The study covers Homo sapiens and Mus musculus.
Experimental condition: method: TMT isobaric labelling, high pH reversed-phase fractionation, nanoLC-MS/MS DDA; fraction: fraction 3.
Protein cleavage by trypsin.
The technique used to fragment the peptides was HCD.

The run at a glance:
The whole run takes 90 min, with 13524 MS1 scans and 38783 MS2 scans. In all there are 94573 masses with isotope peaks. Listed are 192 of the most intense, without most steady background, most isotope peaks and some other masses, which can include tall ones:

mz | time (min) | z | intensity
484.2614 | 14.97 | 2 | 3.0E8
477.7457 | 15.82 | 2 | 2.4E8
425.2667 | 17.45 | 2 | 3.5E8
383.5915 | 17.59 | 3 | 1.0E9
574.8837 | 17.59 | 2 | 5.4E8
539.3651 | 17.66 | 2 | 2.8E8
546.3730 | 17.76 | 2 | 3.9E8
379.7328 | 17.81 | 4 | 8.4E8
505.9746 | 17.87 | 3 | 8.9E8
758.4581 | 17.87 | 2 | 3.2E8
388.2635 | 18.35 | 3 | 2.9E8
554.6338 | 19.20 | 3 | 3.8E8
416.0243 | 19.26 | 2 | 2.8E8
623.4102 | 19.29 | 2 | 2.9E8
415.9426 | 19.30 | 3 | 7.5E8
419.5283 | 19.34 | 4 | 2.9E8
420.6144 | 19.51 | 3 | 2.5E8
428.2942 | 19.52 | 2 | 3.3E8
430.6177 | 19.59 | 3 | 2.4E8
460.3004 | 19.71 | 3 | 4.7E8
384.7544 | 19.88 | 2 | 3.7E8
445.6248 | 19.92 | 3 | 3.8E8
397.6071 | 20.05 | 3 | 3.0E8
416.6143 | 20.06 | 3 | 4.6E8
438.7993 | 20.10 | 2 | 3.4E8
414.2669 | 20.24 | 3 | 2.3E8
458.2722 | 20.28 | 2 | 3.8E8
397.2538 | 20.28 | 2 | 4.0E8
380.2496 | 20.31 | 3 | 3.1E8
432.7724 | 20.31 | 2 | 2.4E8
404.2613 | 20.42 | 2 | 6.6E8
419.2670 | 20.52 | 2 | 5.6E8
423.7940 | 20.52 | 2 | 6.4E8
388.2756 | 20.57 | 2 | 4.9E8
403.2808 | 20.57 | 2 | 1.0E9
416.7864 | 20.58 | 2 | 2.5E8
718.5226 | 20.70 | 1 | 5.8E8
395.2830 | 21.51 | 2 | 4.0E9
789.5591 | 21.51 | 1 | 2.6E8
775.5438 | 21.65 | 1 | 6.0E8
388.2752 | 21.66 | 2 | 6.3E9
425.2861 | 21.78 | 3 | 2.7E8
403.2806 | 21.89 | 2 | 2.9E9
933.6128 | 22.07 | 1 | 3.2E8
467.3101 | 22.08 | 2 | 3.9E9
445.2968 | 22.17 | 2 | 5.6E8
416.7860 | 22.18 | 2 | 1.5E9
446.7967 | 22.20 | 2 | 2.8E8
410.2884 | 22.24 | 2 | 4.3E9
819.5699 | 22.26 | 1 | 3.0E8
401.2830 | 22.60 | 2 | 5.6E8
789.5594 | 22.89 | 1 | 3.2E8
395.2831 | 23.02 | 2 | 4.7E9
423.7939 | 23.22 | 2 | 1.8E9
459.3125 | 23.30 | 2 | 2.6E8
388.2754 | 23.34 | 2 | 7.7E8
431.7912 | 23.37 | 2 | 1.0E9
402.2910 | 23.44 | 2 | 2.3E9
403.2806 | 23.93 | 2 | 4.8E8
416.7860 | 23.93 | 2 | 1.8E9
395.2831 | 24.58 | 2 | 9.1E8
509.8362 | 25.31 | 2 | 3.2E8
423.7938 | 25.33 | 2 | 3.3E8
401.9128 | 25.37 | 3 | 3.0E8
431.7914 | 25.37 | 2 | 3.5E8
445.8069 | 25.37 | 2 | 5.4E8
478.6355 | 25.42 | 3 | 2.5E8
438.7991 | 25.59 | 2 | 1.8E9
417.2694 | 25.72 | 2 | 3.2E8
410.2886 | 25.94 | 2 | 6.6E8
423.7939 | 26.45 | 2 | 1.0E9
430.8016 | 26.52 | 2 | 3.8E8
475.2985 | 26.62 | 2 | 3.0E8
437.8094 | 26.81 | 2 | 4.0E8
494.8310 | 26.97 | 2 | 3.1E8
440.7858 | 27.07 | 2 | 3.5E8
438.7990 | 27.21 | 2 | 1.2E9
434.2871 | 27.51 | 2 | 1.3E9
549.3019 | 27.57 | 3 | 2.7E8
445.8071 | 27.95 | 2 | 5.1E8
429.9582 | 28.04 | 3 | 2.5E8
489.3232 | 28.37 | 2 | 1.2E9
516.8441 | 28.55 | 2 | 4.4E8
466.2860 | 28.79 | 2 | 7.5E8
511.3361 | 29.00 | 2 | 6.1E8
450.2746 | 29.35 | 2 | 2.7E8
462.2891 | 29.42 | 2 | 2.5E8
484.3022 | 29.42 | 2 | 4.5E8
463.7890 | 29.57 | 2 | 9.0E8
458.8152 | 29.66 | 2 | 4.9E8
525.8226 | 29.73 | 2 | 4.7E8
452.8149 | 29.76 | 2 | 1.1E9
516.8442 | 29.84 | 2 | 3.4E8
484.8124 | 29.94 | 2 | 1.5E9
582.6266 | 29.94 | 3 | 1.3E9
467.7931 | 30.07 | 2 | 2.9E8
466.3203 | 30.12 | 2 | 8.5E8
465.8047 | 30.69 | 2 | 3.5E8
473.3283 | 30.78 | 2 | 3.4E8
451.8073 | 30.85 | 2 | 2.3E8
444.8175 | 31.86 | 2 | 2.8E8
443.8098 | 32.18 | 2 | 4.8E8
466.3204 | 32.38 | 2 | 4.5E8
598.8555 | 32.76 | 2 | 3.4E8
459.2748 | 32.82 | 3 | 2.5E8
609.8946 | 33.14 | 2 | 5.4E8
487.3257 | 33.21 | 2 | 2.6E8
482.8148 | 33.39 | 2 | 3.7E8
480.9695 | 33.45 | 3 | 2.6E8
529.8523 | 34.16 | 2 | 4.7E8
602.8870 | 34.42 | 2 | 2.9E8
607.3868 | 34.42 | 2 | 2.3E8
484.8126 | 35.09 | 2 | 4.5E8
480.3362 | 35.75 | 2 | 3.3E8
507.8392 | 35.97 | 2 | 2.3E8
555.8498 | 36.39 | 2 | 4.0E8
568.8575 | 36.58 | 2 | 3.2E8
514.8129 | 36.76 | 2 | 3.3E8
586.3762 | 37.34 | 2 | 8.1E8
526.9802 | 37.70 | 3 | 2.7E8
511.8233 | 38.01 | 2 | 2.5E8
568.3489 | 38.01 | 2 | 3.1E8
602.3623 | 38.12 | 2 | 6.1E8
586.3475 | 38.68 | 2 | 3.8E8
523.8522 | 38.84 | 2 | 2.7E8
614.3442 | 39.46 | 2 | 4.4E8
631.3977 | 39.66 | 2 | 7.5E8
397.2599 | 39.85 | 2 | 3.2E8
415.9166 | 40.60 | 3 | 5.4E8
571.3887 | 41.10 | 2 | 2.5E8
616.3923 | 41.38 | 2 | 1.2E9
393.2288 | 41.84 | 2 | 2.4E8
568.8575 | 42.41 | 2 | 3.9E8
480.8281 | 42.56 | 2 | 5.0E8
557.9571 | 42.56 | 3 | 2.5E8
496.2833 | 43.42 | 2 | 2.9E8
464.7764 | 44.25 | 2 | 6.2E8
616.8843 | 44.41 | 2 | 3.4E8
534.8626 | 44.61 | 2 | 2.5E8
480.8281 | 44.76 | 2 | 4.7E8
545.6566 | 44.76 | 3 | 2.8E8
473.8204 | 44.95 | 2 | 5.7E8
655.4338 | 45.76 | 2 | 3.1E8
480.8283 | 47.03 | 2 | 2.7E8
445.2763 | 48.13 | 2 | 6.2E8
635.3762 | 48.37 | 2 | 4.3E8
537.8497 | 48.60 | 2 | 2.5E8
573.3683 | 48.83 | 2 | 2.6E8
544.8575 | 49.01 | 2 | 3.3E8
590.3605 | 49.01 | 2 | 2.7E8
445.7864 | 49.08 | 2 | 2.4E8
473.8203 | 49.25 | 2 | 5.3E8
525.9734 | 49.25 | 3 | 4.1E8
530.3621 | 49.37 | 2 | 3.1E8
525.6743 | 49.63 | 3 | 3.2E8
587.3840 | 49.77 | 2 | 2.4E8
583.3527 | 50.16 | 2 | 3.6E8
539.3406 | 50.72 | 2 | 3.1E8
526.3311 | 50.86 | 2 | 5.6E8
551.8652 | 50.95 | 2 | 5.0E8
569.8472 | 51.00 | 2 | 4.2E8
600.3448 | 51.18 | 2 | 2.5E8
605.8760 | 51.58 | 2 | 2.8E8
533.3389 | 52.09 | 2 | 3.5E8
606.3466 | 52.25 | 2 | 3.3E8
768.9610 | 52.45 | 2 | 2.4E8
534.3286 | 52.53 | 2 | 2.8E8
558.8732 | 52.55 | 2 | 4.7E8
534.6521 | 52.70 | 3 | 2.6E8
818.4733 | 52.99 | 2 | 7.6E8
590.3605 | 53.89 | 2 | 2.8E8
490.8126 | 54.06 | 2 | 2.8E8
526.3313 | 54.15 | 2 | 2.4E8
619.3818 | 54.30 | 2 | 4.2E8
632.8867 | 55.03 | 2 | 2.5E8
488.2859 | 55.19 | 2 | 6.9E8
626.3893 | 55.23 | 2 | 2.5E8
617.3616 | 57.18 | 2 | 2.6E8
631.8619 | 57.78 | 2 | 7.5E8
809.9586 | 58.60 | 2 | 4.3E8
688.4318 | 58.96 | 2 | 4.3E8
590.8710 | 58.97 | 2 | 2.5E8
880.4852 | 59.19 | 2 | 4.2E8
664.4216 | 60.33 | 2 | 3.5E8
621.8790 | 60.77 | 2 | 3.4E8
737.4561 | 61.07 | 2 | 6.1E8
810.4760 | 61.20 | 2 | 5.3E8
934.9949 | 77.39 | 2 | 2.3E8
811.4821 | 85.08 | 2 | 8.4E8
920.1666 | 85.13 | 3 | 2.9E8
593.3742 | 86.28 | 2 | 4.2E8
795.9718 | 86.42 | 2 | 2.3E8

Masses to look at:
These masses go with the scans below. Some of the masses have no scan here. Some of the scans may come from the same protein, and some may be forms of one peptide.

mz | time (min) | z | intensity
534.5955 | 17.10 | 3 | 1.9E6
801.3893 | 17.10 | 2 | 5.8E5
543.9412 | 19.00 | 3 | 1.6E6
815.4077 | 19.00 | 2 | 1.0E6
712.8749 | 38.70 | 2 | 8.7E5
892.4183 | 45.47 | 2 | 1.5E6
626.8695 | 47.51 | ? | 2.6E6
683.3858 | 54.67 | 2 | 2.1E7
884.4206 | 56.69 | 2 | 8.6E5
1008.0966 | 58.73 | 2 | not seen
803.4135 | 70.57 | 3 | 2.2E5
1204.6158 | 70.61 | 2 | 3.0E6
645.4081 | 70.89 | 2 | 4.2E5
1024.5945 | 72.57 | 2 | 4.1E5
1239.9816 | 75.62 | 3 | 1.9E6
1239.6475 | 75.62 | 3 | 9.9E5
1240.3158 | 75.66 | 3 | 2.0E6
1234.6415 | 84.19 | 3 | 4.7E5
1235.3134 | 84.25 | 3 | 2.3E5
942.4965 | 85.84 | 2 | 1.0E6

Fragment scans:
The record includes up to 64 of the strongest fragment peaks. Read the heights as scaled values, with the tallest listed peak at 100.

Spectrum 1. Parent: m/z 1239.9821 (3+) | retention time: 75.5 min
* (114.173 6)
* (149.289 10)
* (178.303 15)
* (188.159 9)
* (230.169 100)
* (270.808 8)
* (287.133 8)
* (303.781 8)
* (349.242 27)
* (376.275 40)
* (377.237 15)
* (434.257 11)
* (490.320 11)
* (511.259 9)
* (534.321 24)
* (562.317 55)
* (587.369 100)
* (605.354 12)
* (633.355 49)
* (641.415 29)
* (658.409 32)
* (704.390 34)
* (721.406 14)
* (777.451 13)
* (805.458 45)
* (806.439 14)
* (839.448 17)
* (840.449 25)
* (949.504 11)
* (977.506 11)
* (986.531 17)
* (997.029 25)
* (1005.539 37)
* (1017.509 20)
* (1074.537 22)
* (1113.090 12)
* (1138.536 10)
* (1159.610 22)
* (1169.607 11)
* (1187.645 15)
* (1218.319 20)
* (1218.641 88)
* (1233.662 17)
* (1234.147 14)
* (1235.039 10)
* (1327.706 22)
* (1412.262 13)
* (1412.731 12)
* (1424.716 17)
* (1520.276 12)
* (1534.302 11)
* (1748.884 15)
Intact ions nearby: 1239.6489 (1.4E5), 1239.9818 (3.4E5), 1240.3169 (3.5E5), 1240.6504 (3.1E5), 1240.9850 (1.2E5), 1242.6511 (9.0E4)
Top hit: [TMT6plex]-FGQAATM[Oxidation]EGIGAIGGTPPAFNRPAPGAEFAPNK[TMT6plex] as its M+1 isotope
P(correct): 0.90
Lower-ranked matches: -
Ions assigned: 376.275 -> y1; 490.320 -> y2; 587.369 -> y3; 658.409 -> y4; 1005.539 -> y7; 1159.610 -> y9; 1327.706 -> y11; 1113.090 -> y20^2; 1169.607 -> y21^2; 1233.662 -> y23^2; 377.237 -> b1; 434.257 -> b2; 562.317 -> b3; 633.355 -> b4; 704.390 -> b5; 1138.536 -> b9; 997.029 -> y17-17^2; 1534.302 -> y29-17^2; 1074.537 -> b9-64; 349.242 -> a1; 534.321 -> a3; 605.354 -> a4; 230.169 -> cleaved tag

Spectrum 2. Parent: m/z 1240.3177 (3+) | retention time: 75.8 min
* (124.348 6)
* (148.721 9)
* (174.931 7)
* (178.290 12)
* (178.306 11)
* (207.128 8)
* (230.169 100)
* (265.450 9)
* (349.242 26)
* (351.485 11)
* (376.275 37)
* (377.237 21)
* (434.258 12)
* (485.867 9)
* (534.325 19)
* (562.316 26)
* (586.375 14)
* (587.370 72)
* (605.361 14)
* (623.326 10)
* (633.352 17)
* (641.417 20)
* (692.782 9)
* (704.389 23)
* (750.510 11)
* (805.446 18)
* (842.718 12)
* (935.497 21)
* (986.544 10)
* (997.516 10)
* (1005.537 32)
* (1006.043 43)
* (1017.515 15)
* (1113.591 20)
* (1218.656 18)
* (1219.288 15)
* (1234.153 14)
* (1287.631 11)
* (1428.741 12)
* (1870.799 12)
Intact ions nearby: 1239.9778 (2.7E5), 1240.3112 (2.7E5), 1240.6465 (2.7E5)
Top hit: [TMT6plex]-FGQAATM[Oxidation]EGIGAIGGTPPAFNRPAPGAEFAPNK[TMT6plex] as its M+2 isotope
P(correct): 0.45
Lower-ranked matches: [TMT6plex]-FGQAATM[Oxidation]EGIGAIGGTPPAFN[Deamidated]RPAPGAEFAPNK[TMT6plex] as its M+1 isotope 0.20; [TMT6plex]-FGQAATMEGIGAIGGTPPAFNRPAP[Oxidation]GAEFAPNK[TMT6plex] as its M+2 isotope 0.20
Ions assigned, taking the likeliest candidate: 376.275 -> y1; 587.370 -> y3; 377.237 -> b1; 434.258 -> b2; 562.316 -> b3; 633.352 -> b4; 704.389 -> b5; 1017.515 -> b8-64; 349.242 -> a1; 534.325 -> a3; 605.361 -> a4; 230.169 -> cleaved tag

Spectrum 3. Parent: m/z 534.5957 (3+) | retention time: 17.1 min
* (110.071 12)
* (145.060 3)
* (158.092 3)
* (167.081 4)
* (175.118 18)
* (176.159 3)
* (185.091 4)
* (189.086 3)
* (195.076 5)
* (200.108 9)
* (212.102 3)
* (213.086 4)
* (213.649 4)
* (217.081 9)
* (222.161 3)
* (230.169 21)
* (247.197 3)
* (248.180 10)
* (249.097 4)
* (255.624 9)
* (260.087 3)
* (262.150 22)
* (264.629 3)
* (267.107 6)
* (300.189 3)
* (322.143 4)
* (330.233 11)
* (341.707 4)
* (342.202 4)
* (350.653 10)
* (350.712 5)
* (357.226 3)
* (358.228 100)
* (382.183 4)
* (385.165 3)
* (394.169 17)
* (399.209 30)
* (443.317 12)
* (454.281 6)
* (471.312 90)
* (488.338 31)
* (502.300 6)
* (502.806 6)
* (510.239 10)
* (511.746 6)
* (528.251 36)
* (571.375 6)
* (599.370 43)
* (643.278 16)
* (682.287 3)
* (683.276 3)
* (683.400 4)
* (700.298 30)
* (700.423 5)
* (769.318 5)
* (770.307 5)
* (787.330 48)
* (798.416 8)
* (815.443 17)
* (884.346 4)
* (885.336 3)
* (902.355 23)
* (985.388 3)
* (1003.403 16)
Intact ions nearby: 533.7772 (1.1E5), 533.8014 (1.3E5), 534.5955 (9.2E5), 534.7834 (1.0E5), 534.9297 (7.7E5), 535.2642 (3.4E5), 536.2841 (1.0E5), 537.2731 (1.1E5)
Top hit: [TMT6plex]-QLQTDSGDEHSR
P(correct): 0.99
Lower-ranked matches: -
Ions assigned: 175.118 -> y1; 262.150 -> y2; 399.209 -> y3; 200.108 -> y3^2; 528.251 -> y4; 264.629 -> y4^2; 643.278 -> y5; 322.143 -> y5^2; 700.298 -> y6; 350.653 -> y6^2; 787.330 -> y7; 394.169 -> y7^2; 902.355 -> y8; 1003.403 -> y9; 358.228 -> b1; 471.312 -> b2; 599.370 -> b3; 700.423 -> b4; 815.443 -> b5; 158.092 -> y1-17; 382.183 -> y3-17; 510.239 -> y4-18; 255.624 -> y4-18^2; 682.287 -> y6-18; 683.276 -> y6-17; 769.318 -> y7-18; 770.307 -> y7-17; 385.165 -> y7-18^2; 884.346 -> y8-18; 885.336 -> y8-17; 985.388 -> y9-18; 454.281 -> b2-17; 798.416 -> b5-17; 330.233 -> a1; 443.317 -> a2; 571.375 -> a3; 145.060 -> internal SG; 189.086 -> internal TD-28; 217.081 -> internal TD; 249.097 -> internal EH-18; 260.087 -> internal DSG; 267.107 -> internal EH; 110.071 -> imm. H; 230.169 -> cleaved tag

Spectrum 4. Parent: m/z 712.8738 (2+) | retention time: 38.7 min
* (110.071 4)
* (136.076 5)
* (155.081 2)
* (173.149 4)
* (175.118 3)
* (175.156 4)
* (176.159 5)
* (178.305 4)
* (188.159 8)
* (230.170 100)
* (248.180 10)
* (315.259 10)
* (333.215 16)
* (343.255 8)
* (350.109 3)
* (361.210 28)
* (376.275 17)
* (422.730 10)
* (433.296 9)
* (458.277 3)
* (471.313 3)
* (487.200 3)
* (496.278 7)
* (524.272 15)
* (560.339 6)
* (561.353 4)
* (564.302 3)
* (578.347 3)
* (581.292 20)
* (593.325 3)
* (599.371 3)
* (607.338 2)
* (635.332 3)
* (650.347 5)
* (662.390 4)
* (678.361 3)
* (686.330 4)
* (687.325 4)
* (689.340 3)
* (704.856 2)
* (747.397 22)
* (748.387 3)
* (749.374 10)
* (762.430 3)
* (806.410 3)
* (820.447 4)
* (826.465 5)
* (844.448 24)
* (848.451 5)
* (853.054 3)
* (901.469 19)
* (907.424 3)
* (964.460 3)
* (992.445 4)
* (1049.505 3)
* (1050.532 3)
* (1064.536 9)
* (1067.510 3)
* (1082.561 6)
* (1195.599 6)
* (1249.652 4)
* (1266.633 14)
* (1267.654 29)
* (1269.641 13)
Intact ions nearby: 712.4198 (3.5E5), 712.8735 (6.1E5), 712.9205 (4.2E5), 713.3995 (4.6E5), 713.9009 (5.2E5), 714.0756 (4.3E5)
Top hit: [TMT6plex]-MYGPPGC[Carbamidomethyl]GK[TMT6plex]
P(correct): 0.99
Lower-ranked matches: -
Ions assigned: 376.275 -> y1; 433.296 -> y2; 593.325 -> y3; 650.347 -> y4; 747.397 -> y5; 844.448 -> y6; 422.730 -> y6^2; 901.469 -> y7; 1064.536 -> y8; 361.210 -> b1; 524.272 -> b2; 581.292 -> b3; 992.445 -> b7; 333.215 -> a1; 496.278 -> a2; 964.460 -> a7; 136.076 -> imm. Y; 230.170 -> cleaved tag

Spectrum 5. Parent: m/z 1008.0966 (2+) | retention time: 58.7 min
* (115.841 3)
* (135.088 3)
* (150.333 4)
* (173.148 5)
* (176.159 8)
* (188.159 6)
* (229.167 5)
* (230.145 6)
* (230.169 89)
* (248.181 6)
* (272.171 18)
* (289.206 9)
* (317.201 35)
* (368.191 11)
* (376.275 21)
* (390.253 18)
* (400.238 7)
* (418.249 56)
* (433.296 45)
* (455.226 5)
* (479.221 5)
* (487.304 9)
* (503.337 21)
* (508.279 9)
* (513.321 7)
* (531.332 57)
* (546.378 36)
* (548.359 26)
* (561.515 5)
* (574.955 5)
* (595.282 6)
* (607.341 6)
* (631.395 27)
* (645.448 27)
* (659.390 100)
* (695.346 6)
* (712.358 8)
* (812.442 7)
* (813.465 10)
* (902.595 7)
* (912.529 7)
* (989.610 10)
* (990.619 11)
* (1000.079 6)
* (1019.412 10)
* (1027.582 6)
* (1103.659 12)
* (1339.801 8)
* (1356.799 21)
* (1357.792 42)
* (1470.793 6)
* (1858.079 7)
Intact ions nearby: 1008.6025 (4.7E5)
Top hit: [TMT6plex]-STLQPGVNSGTVVLGK[TMT6plex]
P(correct): 0.99
Lower-ranked matches: -
Ions assigned: 376.275 -> y1; 433.296 -> y2; 546.378 -> y3; 645.448 -> y4; 989.610 -> y8; 1103.659 -> y9; 1356.799 -> y12; 317.201 -> b1; 418.249 -> b2; 531.332 -> b3; 659.390 -> b4; 813.465 -> b6; 912.529 -> b7; 400.238 -> b2-18; 513.321 -> b3-18; 289.206 -> a1; 390.253 -> a2; 503.337 -> a3; 631.395 -> a4; 368.191 -> internal PGVN; 455.226 -> internal PGVNS; 230.169 -> cleaved tag; 990.619 -> y8 13C

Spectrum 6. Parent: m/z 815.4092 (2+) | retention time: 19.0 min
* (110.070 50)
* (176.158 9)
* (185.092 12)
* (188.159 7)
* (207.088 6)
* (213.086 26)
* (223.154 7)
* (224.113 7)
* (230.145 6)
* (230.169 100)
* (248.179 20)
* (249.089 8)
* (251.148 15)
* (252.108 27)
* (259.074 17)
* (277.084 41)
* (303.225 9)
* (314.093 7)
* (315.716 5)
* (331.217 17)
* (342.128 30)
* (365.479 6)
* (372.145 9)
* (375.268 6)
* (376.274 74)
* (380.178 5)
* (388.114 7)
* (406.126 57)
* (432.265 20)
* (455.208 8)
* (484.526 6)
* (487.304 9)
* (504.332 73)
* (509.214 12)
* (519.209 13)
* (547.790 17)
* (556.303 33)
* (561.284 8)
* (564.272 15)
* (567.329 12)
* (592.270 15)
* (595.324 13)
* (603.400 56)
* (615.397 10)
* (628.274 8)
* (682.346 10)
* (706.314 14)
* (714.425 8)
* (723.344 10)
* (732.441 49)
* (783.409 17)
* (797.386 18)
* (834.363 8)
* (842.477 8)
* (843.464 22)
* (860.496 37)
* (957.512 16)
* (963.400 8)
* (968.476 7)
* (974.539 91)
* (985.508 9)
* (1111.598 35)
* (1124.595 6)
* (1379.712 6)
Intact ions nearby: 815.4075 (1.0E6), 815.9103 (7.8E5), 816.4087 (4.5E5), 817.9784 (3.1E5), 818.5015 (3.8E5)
Top hit: M[Oxidation]EELHNQEVQK[TMT6plex]
P(correct): 0.99
Lower-ranked matches: -
Ions assigned: 376.274 -> y1; 504.332 -> y2; 603.400 -> y3; 732.441 -> y4; 860.496 -> y5; 974.539 -> y6; 1111.598 -> y7; 556.303 -> y7^2; 277.084 -> b2; 406.126 -> b3; 519.209 -> b4; 487.304 -> y2-17; 714.425 -> y4-18; 957.512 -> y6-17; 547.790 -> y7-17^2; 213.086 -> b2-64; 259.074 -> b2-18; 342.128 -> b3-64; 388.114 -> b3-18; 455.208 -> b4-64; 592.270 -> b5-64; 706.314 -> b6-64; 249.089 -> a2; 783.409 -> precursor-64^2; 223.154 -> internal LH-28; 224.113 -> internal HN-28; 251.148 -> internal LH; 252.108 -> internal HN; 110.070 -> imm. H; 230.169 -> cleaved tag

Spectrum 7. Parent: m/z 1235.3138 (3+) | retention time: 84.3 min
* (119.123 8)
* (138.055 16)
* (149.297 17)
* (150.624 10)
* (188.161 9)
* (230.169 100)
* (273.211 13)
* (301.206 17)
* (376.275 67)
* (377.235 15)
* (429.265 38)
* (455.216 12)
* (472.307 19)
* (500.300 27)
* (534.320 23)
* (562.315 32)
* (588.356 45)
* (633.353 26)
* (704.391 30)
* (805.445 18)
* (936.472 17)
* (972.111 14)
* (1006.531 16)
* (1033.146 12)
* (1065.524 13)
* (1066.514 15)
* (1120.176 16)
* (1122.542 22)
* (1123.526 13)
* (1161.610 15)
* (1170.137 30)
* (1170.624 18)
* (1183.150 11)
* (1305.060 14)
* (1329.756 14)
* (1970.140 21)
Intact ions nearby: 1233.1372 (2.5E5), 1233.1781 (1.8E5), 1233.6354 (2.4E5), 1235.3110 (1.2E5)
Top hit: [TMT6plex]-FGQAATMEGIGAIGGTPPAFNRPAPGAEFAPN[Deamidated]K[TMT6plex] as its M+2 isotope
P(correct): 0.90
Lower-ranked matches: -
Ions assigned: 376.275 -> y1; 588.356 -> y3; 1006.531 -> y7; 1170.137 -> y21^2; 377.235 -> b1; 562.315 -> b3; 633.353 -> b4; 704.391 -> b5; 805.445 -> b6; 936.472 -> b7; 1065.524 -> b8; 1122.542 -> b9; 1161.610 -> y21-17^2; 534.320 -> a3; 230.169 -> cleaved tag

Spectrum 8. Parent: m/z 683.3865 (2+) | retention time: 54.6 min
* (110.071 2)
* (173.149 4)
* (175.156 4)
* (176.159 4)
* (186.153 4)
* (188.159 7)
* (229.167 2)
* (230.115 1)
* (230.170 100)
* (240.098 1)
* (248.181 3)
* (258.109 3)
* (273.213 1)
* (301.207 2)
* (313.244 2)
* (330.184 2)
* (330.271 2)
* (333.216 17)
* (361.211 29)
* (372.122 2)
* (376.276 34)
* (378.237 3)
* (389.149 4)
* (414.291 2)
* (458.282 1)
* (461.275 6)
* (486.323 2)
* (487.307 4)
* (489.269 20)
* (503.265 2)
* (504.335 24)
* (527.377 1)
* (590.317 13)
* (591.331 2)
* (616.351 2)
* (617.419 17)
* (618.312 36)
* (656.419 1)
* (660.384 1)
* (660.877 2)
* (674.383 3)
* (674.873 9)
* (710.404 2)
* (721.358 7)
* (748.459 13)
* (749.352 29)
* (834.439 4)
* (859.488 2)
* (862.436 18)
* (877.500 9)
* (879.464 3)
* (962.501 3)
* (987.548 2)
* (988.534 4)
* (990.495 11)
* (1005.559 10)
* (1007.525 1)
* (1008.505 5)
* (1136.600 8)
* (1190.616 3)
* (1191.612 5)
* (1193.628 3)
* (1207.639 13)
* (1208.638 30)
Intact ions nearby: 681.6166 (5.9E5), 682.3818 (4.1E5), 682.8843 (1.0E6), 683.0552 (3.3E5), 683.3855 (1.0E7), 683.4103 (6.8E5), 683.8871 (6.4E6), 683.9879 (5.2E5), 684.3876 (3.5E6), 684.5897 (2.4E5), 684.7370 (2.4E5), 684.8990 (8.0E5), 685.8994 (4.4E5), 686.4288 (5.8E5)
Top hit: [TMT6plex]-MQEMLQK[TMT6plex]
P(correct): 0.99
Lower-ranked matches: -
Ions assigned: 376.276 -> y1; 504.335 -> y2; 617.419 -> y3; 748.459 -> y4; 877.500 -> y5; 1005.559 -> y6; 361.211 -> b1; 489.269 -> b2; 618.312 -> b3; 749.352 -> b4; 862.436 -> b5; 990.495 -> b6; 486.323 -> y2-18; 487.307 -> y2-17; 859.488 -> y5-18; 987.548 -> y6-18; 988.534 -> y6-17; 333.216 -> a1; 461.275 -> a2; 590.317 -> a3; 721.358 -> a4; 834.439 -> a5; 962.501 -> a6; 674.383 -> precursor-18^2; 674.873 -> precursor-17^2; 230.115 -> internal QE-28; 240.098 -> internal QE-18; 258.109 -> internal QE; 389.149 -> internal QEM; 230.170 -> cleaved tag

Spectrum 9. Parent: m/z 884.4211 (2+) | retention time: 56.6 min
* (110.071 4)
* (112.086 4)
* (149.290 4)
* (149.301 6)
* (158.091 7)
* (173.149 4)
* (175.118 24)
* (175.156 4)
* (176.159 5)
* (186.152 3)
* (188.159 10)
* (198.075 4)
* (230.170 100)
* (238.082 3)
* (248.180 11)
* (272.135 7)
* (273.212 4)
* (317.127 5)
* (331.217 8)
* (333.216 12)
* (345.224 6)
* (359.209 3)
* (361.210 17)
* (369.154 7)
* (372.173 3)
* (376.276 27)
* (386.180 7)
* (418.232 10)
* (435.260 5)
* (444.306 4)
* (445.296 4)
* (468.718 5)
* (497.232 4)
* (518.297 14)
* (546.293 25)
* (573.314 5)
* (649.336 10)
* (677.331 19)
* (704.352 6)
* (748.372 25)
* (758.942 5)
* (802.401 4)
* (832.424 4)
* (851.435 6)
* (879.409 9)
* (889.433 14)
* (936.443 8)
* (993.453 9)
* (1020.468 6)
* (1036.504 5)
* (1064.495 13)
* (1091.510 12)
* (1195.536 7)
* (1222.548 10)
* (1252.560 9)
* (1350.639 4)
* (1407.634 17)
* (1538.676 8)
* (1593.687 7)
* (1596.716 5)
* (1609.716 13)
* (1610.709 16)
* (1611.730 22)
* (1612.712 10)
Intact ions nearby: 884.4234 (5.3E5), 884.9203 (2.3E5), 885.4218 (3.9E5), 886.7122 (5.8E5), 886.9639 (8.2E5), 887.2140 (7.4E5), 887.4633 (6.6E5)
Top hit: [TMT6plex]-MGQMAMGGAMGINNR
P(correct): 0.99
Lower-ranked matches: -
Ions assigned: 175.118 -> y1; 573.314 -> y5; 704.352 -> y6; 832.424 -> y8; 889.433 -> y9; 1020.468 -> y10; 1091.510 -> y11; 1222.548 -> y12; 1407.634 -> y14; 361.210 -> b1; 418.232 -> b2; 546.293 -> b3; 677.331 -> b4; 748.372 -> b5; 879.409 -> b6; 936.443 -> b7; 993.453 -> b8; 1064.495 -> b9; 1195.536 -> b10; 1252.560 -> b11; 158.091 -> y1-17; 272.135 -> y2-17; 386.180 -> y3-17; 333.216 -> a1; 518.297 -> a3; 649.336 -> a4; 317.127 -> internal GQM; 112.086 -> imm. R-17; 230.170 -> cleaved tag

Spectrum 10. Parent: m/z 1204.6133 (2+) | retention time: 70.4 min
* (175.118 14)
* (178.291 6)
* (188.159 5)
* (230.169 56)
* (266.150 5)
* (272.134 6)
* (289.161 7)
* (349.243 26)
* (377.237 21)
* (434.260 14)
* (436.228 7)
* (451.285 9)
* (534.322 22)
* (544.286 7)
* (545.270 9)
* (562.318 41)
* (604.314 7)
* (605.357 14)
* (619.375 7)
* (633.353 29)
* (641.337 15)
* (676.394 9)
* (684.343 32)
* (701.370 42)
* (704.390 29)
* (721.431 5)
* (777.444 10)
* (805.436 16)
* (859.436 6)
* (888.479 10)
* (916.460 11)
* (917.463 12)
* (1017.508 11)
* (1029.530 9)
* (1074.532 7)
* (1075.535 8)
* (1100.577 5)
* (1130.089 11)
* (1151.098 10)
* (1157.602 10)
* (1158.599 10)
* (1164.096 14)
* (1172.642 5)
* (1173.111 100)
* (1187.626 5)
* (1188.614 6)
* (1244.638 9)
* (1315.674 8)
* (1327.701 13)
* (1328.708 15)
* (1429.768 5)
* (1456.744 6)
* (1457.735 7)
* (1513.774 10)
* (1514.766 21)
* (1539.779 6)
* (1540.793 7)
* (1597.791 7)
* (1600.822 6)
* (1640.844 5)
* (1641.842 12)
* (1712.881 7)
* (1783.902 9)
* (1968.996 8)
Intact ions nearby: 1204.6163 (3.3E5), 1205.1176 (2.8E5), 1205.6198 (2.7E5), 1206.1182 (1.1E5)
Top hit: [TMT6plex]-FGQAATM[Oxidation]EGIGAIGGTPPAFNR
P(correct): 0.99
Lower-ranked matches: -
Ions assigned: 175.118 -> y1; 289.161 -> y2; 436.228 -> y3; 604.314 -> y5; 701.370 -> y6; 859.436 -> y8; 916.460 -> y9; 1100.577 -> y11; 1157.602 -> y12; 1327.701 -> y14; 1456.744 -> y15; 377.237 -> b1; 434.260 -> b2; 562.318 -> b3; 633.353 -> b4; 704.390 -> b5; 805.436 -> b6; 272.134 -> y2-17; 684.343 -> y6-17; 1539.779 -> y16-64; 888.479 -> b7-64; 1074.532 -> b9-64; 1187.626 -> b10-64; 1244.638 -> b11-64; 1315.674 -> b12-64; 349.243 -> a1; 534.322 -> a3; 605.357 -> a4; 676.394 -> a5; 777.444 -> a6; 266.150 -> internal PPA; 230.169 -> cleaved tag; 917.463 -> y9 13C; 1075.535 -> b9-64 13C; 1158.599 -> y12 13C; 1328.708 -> y14 13C; 1457.735 -> y15 13C; 1540.793 -> y16-64 13C

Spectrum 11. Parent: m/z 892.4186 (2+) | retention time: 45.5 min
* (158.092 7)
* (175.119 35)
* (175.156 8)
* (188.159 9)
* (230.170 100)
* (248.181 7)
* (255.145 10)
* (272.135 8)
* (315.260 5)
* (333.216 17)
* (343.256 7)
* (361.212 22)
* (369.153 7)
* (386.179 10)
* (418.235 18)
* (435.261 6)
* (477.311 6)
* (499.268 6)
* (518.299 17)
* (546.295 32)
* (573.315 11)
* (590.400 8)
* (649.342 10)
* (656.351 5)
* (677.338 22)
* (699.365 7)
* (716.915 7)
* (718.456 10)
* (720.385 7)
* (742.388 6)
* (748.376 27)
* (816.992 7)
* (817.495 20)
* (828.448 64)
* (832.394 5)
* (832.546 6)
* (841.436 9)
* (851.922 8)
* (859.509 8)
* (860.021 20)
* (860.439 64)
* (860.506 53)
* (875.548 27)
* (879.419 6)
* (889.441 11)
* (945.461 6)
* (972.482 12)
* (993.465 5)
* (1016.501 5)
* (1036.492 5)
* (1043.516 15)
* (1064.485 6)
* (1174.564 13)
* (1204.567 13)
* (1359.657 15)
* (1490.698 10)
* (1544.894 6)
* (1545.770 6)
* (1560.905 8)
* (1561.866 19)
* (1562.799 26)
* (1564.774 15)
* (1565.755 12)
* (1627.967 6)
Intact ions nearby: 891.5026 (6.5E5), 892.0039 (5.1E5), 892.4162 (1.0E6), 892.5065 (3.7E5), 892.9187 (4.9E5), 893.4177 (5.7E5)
Compared with scan 9, this peptide measures about 15.99 Da heavier. Shared peaks include scan 9's b3, b4, b5, b6, b8, b9, y1 and y5.
Top hit: [TMT6plex]-MGQMAMGGAM[Oxidation]GINNR
P(correct): 0.95
Lower-ranked matches: -
Ions assigned: 175.119 -> y1; 573.315 -> y5; 1036.492 -> y10; 361.212 -> b1; 418.235 -> b2; 546.295 -> b3; 677.338 -> b4; 748.376 -> b5; 879.419 -> b6; 993.465 -> b8; 1064.485 -> b9; 158.092 -> y1-17; 272.135 -> y2-17; 386.179 -> y3-17; 499.268 -> y4-17; 656.351 -> y6-64; 841.436 -> y9-64; 972.482 -> y10-64; 1043.516 -> y11-64; 333.216 -> a1; 518.299 -> a3; 649.342 -> a4; 720.385 -> a5; 230.170 -> cleaved tag

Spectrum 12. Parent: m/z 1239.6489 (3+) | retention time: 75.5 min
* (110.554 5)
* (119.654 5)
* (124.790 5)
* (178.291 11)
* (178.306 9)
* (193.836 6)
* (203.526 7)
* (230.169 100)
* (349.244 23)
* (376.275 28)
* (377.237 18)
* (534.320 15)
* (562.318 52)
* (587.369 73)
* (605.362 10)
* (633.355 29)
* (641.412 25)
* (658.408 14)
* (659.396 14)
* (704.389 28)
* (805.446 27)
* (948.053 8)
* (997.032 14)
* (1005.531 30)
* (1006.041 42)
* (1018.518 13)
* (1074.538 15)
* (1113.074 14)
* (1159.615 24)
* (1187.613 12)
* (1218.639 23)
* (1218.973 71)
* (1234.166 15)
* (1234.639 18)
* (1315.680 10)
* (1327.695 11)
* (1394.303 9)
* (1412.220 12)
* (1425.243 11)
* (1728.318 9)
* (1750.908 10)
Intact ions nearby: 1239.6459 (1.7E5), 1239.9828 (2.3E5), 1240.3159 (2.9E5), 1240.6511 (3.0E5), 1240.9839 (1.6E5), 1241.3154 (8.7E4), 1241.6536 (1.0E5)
Compared with scan 10, this peptide measures about 1308.71 Da heavier. Recurring here: that scan's b1, b3, b4, b5 and b6.
Top hit: [TMT6plex]-FGQAATM[Oxidation]EGIGAIGGTPPAFNRPAPGAEFAPNK[TMT6plex]
P(correct): 0.90
Lower-ranked matches: -
Ions assigned: 376.275 -> y1; 587.369 -> y3; 658.408 -> y4; 1159.615 -> y9; 1005.531 -> y17^2; 1113.074 -> y20^2; 377.237 -> b1; 562.318 -> b3; 633.355 -> b4; 704.389 -> b5; 805.446 -> b6; 997.032 -> y17-17^2; 1074.538 -> b9-64; 1315.680 -> b12-64; 349.244 -> a1; 534.320 -> a3; 605.362 -> a4; 230.169 -> cleaved tag; 1006.041 -> y17^2 13C

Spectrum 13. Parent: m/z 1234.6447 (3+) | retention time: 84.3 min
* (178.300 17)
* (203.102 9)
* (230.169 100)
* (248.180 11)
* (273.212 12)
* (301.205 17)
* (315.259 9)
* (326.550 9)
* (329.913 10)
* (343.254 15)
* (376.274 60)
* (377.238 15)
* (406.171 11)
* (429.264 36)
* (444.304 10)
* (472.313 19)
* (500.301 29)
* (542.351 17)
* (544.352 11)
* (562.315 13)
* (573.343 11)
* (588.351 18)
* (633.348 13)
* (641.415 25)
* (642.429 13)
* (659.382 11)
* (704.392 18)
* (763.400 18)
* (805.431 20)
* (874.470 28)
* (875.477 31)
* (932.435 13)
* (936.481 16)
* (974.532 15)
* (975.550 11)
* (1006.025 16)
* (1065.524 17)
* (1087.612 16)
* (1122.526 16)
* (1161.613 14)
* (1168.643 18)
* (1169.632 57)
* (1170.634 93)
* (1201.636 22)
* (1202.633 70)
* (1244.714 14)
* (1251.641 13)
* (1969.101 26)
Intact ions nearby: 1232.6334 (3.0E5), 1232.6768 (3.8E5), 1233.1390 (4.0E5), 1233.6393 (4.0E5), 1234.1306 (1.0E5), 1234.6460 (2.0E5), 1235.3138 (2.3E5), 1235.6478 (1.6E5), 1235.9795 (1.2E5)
Against scan 12, this peptide measures about 15.01 Da lighter. Shared peaks include scan 12's b1, b3, b4, b5, b6 and y1.
Top hit: [TMT6plex]-FGQAATMEGIGAIGGTPPAFNRPAPGAEFAPN[Deamidated]K[TMT6plex]
P(correct): 0.90
Lower-ranked matches: -
Ions assigned: 376.274 -> y1; 588.351 -> y3; 659.382 -> y4; 1006.025 -> y17^2; 377.238 -> b1; 562.315 -> b3; 633.348 -> b4; 704.392 -> b5; 805.431 -> b6; 936.481 -> b7; 1065.524 -> b8; 1122.526 -> b9; 1161.613 -> y21-17^2; 230.169 -> cleaved tag

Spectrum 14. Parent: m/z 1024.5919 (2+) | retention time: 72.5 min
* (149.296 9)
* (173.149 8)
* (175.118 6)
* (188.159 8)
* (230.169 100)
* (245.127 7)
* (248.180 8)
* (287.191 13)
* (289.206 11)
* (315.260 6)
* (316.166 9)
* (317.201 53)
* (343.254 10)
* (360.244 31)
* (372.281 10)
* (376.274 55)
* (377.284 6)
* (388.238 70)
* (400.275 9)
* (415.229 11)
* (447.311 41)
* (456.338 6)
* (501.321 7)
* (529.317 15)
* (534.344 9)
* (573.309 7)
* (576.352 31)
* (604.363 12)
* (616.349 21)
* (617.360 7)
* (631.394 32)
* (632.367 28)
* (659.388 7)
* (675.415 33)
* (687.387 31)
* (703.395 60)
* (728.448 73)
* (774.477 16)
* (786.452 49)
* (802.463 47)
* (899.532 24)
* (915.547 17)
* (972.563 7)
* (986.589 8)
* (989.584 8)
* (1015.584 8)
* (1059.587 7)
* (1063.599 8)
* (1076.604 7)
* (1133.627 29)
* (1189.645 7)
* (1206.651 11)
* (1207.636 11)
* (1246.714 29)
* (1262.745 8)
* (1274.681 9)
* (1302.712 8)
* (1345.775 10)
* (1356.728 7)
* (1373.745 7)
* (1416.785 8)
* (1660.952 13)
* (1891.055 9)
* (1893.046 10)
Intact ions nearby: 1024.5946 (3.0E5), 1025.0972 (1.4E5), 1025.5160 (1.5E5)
Top hit: [TMT6plex]-SAPFAVIGSNTVVEAK[TMT6plex]
P(correct): 0.99
Lower-ranked matches: -
Ions assigned: 376.274 -> y1; 447.311 -> y2; 576.352 -> y3; 675.415 -> y4; 774.477 -> y5; 989.584 -> y7; 1076.604 -> y8; 1133.627 -> y9; 1246.714 -> y10; 1345.775 -> y11; 1660.952 -> y14; 317.201 -> b1; 388.238 -> b2; 632.367 -> b4; 703.395 -> b5; 802.463 -> b6; 915.547 -> b7; 972.563 -> b8; 1059.587 -> b9; 1274.681 -> b11; 1373.745 -> b12; 1356.728 -> b12-17; 289.206 -> a1; 360.244 -> a2; 604.363 -> a4; 1015.584 -> precursor-18^2; 245.127 -> internal PF; 316.166 -> internal APF; 415.229 -> internal PFAV; 230.169 -> cleaved tag

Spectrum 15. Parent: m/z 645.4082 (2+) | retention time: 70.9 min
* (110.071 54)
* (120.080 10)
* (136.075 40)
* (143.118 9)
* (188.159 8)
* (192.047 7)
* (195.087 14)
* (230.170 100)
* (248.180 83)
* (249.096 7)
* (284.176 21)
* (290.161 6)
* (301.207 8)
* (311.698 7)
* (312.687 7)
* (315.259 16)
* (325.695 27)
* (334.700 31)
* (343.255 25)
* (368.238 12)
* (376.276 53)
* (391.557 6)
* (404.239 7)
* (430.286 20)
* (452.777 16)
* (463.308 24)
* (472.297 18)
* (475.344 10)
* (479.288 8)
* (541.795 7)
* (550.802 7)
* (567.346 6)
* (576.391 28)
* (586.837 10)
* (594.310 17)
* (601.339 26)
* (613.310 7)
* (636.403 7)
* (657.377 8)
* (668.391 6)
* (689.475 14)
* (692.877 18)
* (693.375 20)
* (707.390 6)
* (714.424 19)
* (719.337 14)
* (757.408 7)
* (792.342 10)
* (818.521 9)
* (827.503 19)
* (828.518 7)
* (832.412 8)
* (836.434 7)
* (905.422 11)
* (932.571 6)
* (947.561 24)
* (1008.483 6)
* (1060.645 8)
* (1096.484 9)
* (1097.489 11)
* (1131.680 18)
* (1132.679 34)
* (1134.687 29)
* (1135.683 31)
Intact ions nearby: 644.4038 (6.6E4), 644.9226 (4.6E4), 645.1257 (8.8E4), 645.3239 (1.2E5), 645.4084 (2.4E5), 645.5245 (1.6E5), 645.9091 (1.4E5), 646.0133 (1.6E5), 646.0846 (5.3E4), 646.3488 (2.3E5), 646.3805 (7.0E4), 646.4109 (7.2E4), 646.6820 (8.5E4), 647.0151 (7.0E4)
Top hit: [TMT6plex]-IEEILSK[TMT6plex]
P(correct): 0.50
Lower-ranked matches: [TMT6plex]-LEELLSK[TMT6plex] 0.30; [TMT6plex]-IEELLSK[TMT6plex] 0.15
The I/L forms fit the peaks equally well.
Ions assigned, taking the likeliest candidate: 376.276 -> y1; 463.308 -> y2; 576.391 -> y3; 689.475 -> y4; 818.521 -> y5; 947.561 -> y6; 343.255 -> b1; 472.297 -> b2; 601.339 -> b3; 714.424 -> b4; 827.503 -> b5; 315.259 -> a1; 636.403 -> precursor-18^2; 230.170 -> cleaved tag

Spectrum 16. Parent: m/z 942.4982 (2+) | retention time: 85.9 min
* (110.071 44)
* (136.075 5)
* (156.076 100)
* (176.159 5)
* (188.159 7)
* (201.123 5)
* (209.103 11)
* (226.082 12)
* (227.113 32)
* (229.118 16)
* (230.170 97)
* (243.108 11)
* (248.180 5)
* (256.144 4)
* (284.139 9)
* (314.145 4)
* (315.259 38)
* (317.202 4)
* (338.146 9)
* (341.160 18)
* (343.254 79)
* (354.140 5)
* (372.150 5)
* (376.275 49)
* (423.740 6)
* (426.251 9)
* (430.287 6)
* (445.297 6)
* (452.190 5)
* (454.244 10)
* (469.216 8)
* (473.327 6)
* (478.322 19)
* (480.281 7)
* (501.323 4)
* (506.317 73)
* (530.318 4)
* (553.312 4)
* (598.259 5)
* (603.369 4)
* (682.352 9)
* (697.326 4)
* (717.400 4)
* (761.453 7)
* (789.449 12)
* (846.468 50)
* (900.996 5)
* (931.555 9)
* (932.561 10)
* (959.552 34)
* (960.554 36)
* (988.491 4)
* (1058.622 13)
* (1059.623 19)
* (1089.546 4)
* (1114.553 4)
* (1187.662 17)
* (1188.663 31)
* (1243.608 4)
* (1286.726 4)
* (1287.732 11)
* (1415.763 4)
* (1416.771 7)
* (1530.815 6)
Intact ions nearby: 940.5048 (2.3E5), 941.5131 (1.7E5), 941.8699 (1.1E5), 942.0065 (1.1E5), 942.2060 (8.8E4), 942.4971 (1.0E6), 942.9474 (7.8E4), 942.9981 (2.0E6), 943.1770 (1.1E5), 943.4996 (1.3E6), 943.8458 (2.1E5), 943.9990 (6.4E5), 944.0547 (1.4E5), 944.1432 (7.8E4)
Top hit: [TMT6plex]-LYPWGIVEVENQAH
P(correct): 0.99
Lower-ranked matches: -
Ions assigned: 156.076 -> y1; 227.113 -> y2; 469.216 -> y4; 598.259 -> y5; 697.326 -> y6; 343.254 -> b1; 506.317 -> b2; 603.369 -> b3; 789.449 -> b4; 846.468 -> b5; 959.552 -> b6; 1058.622 -> b7; 1187.662 -> b8; 1286.726 -> b9; 1415.763 -> b10; 209.103 -> y2-18; 338.146 -> y3-17; 452.190 -> y4-17; 315.259 -> a1; 478.322 -> a2; 761.453 -> a4; 931.555 -> a6; 201.123 -> internal VE-28; 229.118 -> internal VE; 243.108 -> internal NQ; 256.144 -> internal PW-28; 284.139 -> internal PW; 314.145 -> internal NQA; 341.160 -> internal PWG; 354.140 -> internal ENQ-18; 372.150 -> internal ENQ; 454.244 -> internal PWGI; 553.312 -> internal PWGIV; 682.352 -> internal PWGIVE; 110.071 -> imm. H; 136.075 -> imm. Y; 230.170 -> cleaved tag; 932.561 -> a6 13C; 960.554 -> b6 13C

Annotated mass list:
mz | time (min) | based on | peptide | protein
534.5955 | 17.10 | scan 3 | [TMT6plex]-QLQTDSGDEHSR | Ttc5
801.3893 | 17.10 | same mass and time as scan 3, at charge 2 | [TMT6plex]-QLQTDSGDEHSR | Ttc5
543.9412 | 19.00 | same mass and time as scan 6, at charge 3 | M[Oxidation]EELHNQEVQK[TMT6plex] | Nono
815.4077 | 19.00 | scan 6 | M[Oxidation]EELHNQEVQK[TMT6plex] | Nono
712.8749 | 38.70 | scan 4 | [TMT6plex]-MYGPPGC[Carbamidomethyl]GK[TMT6plex] | Psmc4
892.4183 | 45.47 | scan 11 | [TMT6plex]-MGQMAMGGAM[Oxidation]GINNR | Nono
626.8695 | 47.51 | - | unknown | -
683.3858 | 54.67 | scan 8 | [TMT6plex]-MQEMLQK[TMT6plex] | Septin5
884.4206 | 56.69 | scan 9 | [TMT6plex]-MGQMAMGGAMGINNR | Nono
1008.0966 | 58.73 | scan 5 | [TMT6plex]-STLQPGVNSGTVVLGK[TMT6plex] | Ttc5
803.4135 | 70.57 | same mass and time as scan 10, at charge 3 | [TMT6plex]-FGQAATM[Oxidation]EGIGAIGGTPPAFNR | Nono
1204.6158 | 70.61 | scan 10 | [TMT6plex]-FGQAATM[Oxidation]EGIGAIGGTPPAFNR | Nono
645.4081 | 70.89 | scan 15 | [TMT6plex]-IEEILSK[TMT6plex] (I or L uncertain) | Hip1 (or a close relative)
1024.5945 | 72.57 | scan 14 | [TMT6plex]-SAPFAVIGSNTVVEAK[TMT6plex] | Septin5
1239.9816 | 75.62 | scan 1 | [TMT6plex]-FGQAATM[Oxidation]EGIGAIGGTPPAFNRPAPGAEFAPNK[TMT6plex] as its M+1 isotope | Nono
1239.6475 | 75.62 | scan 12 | [TMT6plex]-FGQAATM[Oxidation]EGIGAIGGTPPAFNRPAPGAEFAPNK[TMT6plex] | Nono
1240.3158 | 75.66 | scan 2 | [TMT6plex]-FGQAATM[Oxidation]EGIGAIGGTPPAFNRPAPGAEFAPNK[TMT6plex] as its M+2 isotope (modification uncertain) | Nono
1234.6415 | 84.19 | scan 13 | [TMT6plex]-FGQAATMEGIGAIGGTPPAFNRPAPGAEFAPN[Deamidated]K[TMT6plex] | Nono
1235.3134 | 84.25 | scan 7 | [TMT6plex]-FGQAATMEGIGAIGGTPPAFNRPAPGAEFAPN[Deamidated]K[TMT6plex] as its M+2 isotope | Nono
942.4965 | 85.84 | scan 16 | [TMT6plex]-LYPWGIVEVENQAH | Septin5

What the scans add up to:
- Scans 1, 2, 6, 7, 9, 10, 11, 12 and 13: 4 peptides of Non-POU domain-containing octamer-binding protein (Nono, Q99K48). These scans cover residues 328-338, 386-400 and 437-469 of its 473 residues.
- Scans 3 and 5: 2 peptides of Tetratricopeptide repeat protein 5 (Ttc5, Q99LG4). These scans cover residues 148-159 and 325-340 of its 440 residues.
- Scans 8, 14 and 16: 3 peptides of Septin-5 (Septin5, Q9Z2Q6). These scans cover residues 241-256, 264-277 and 355-361 of its 369 residues.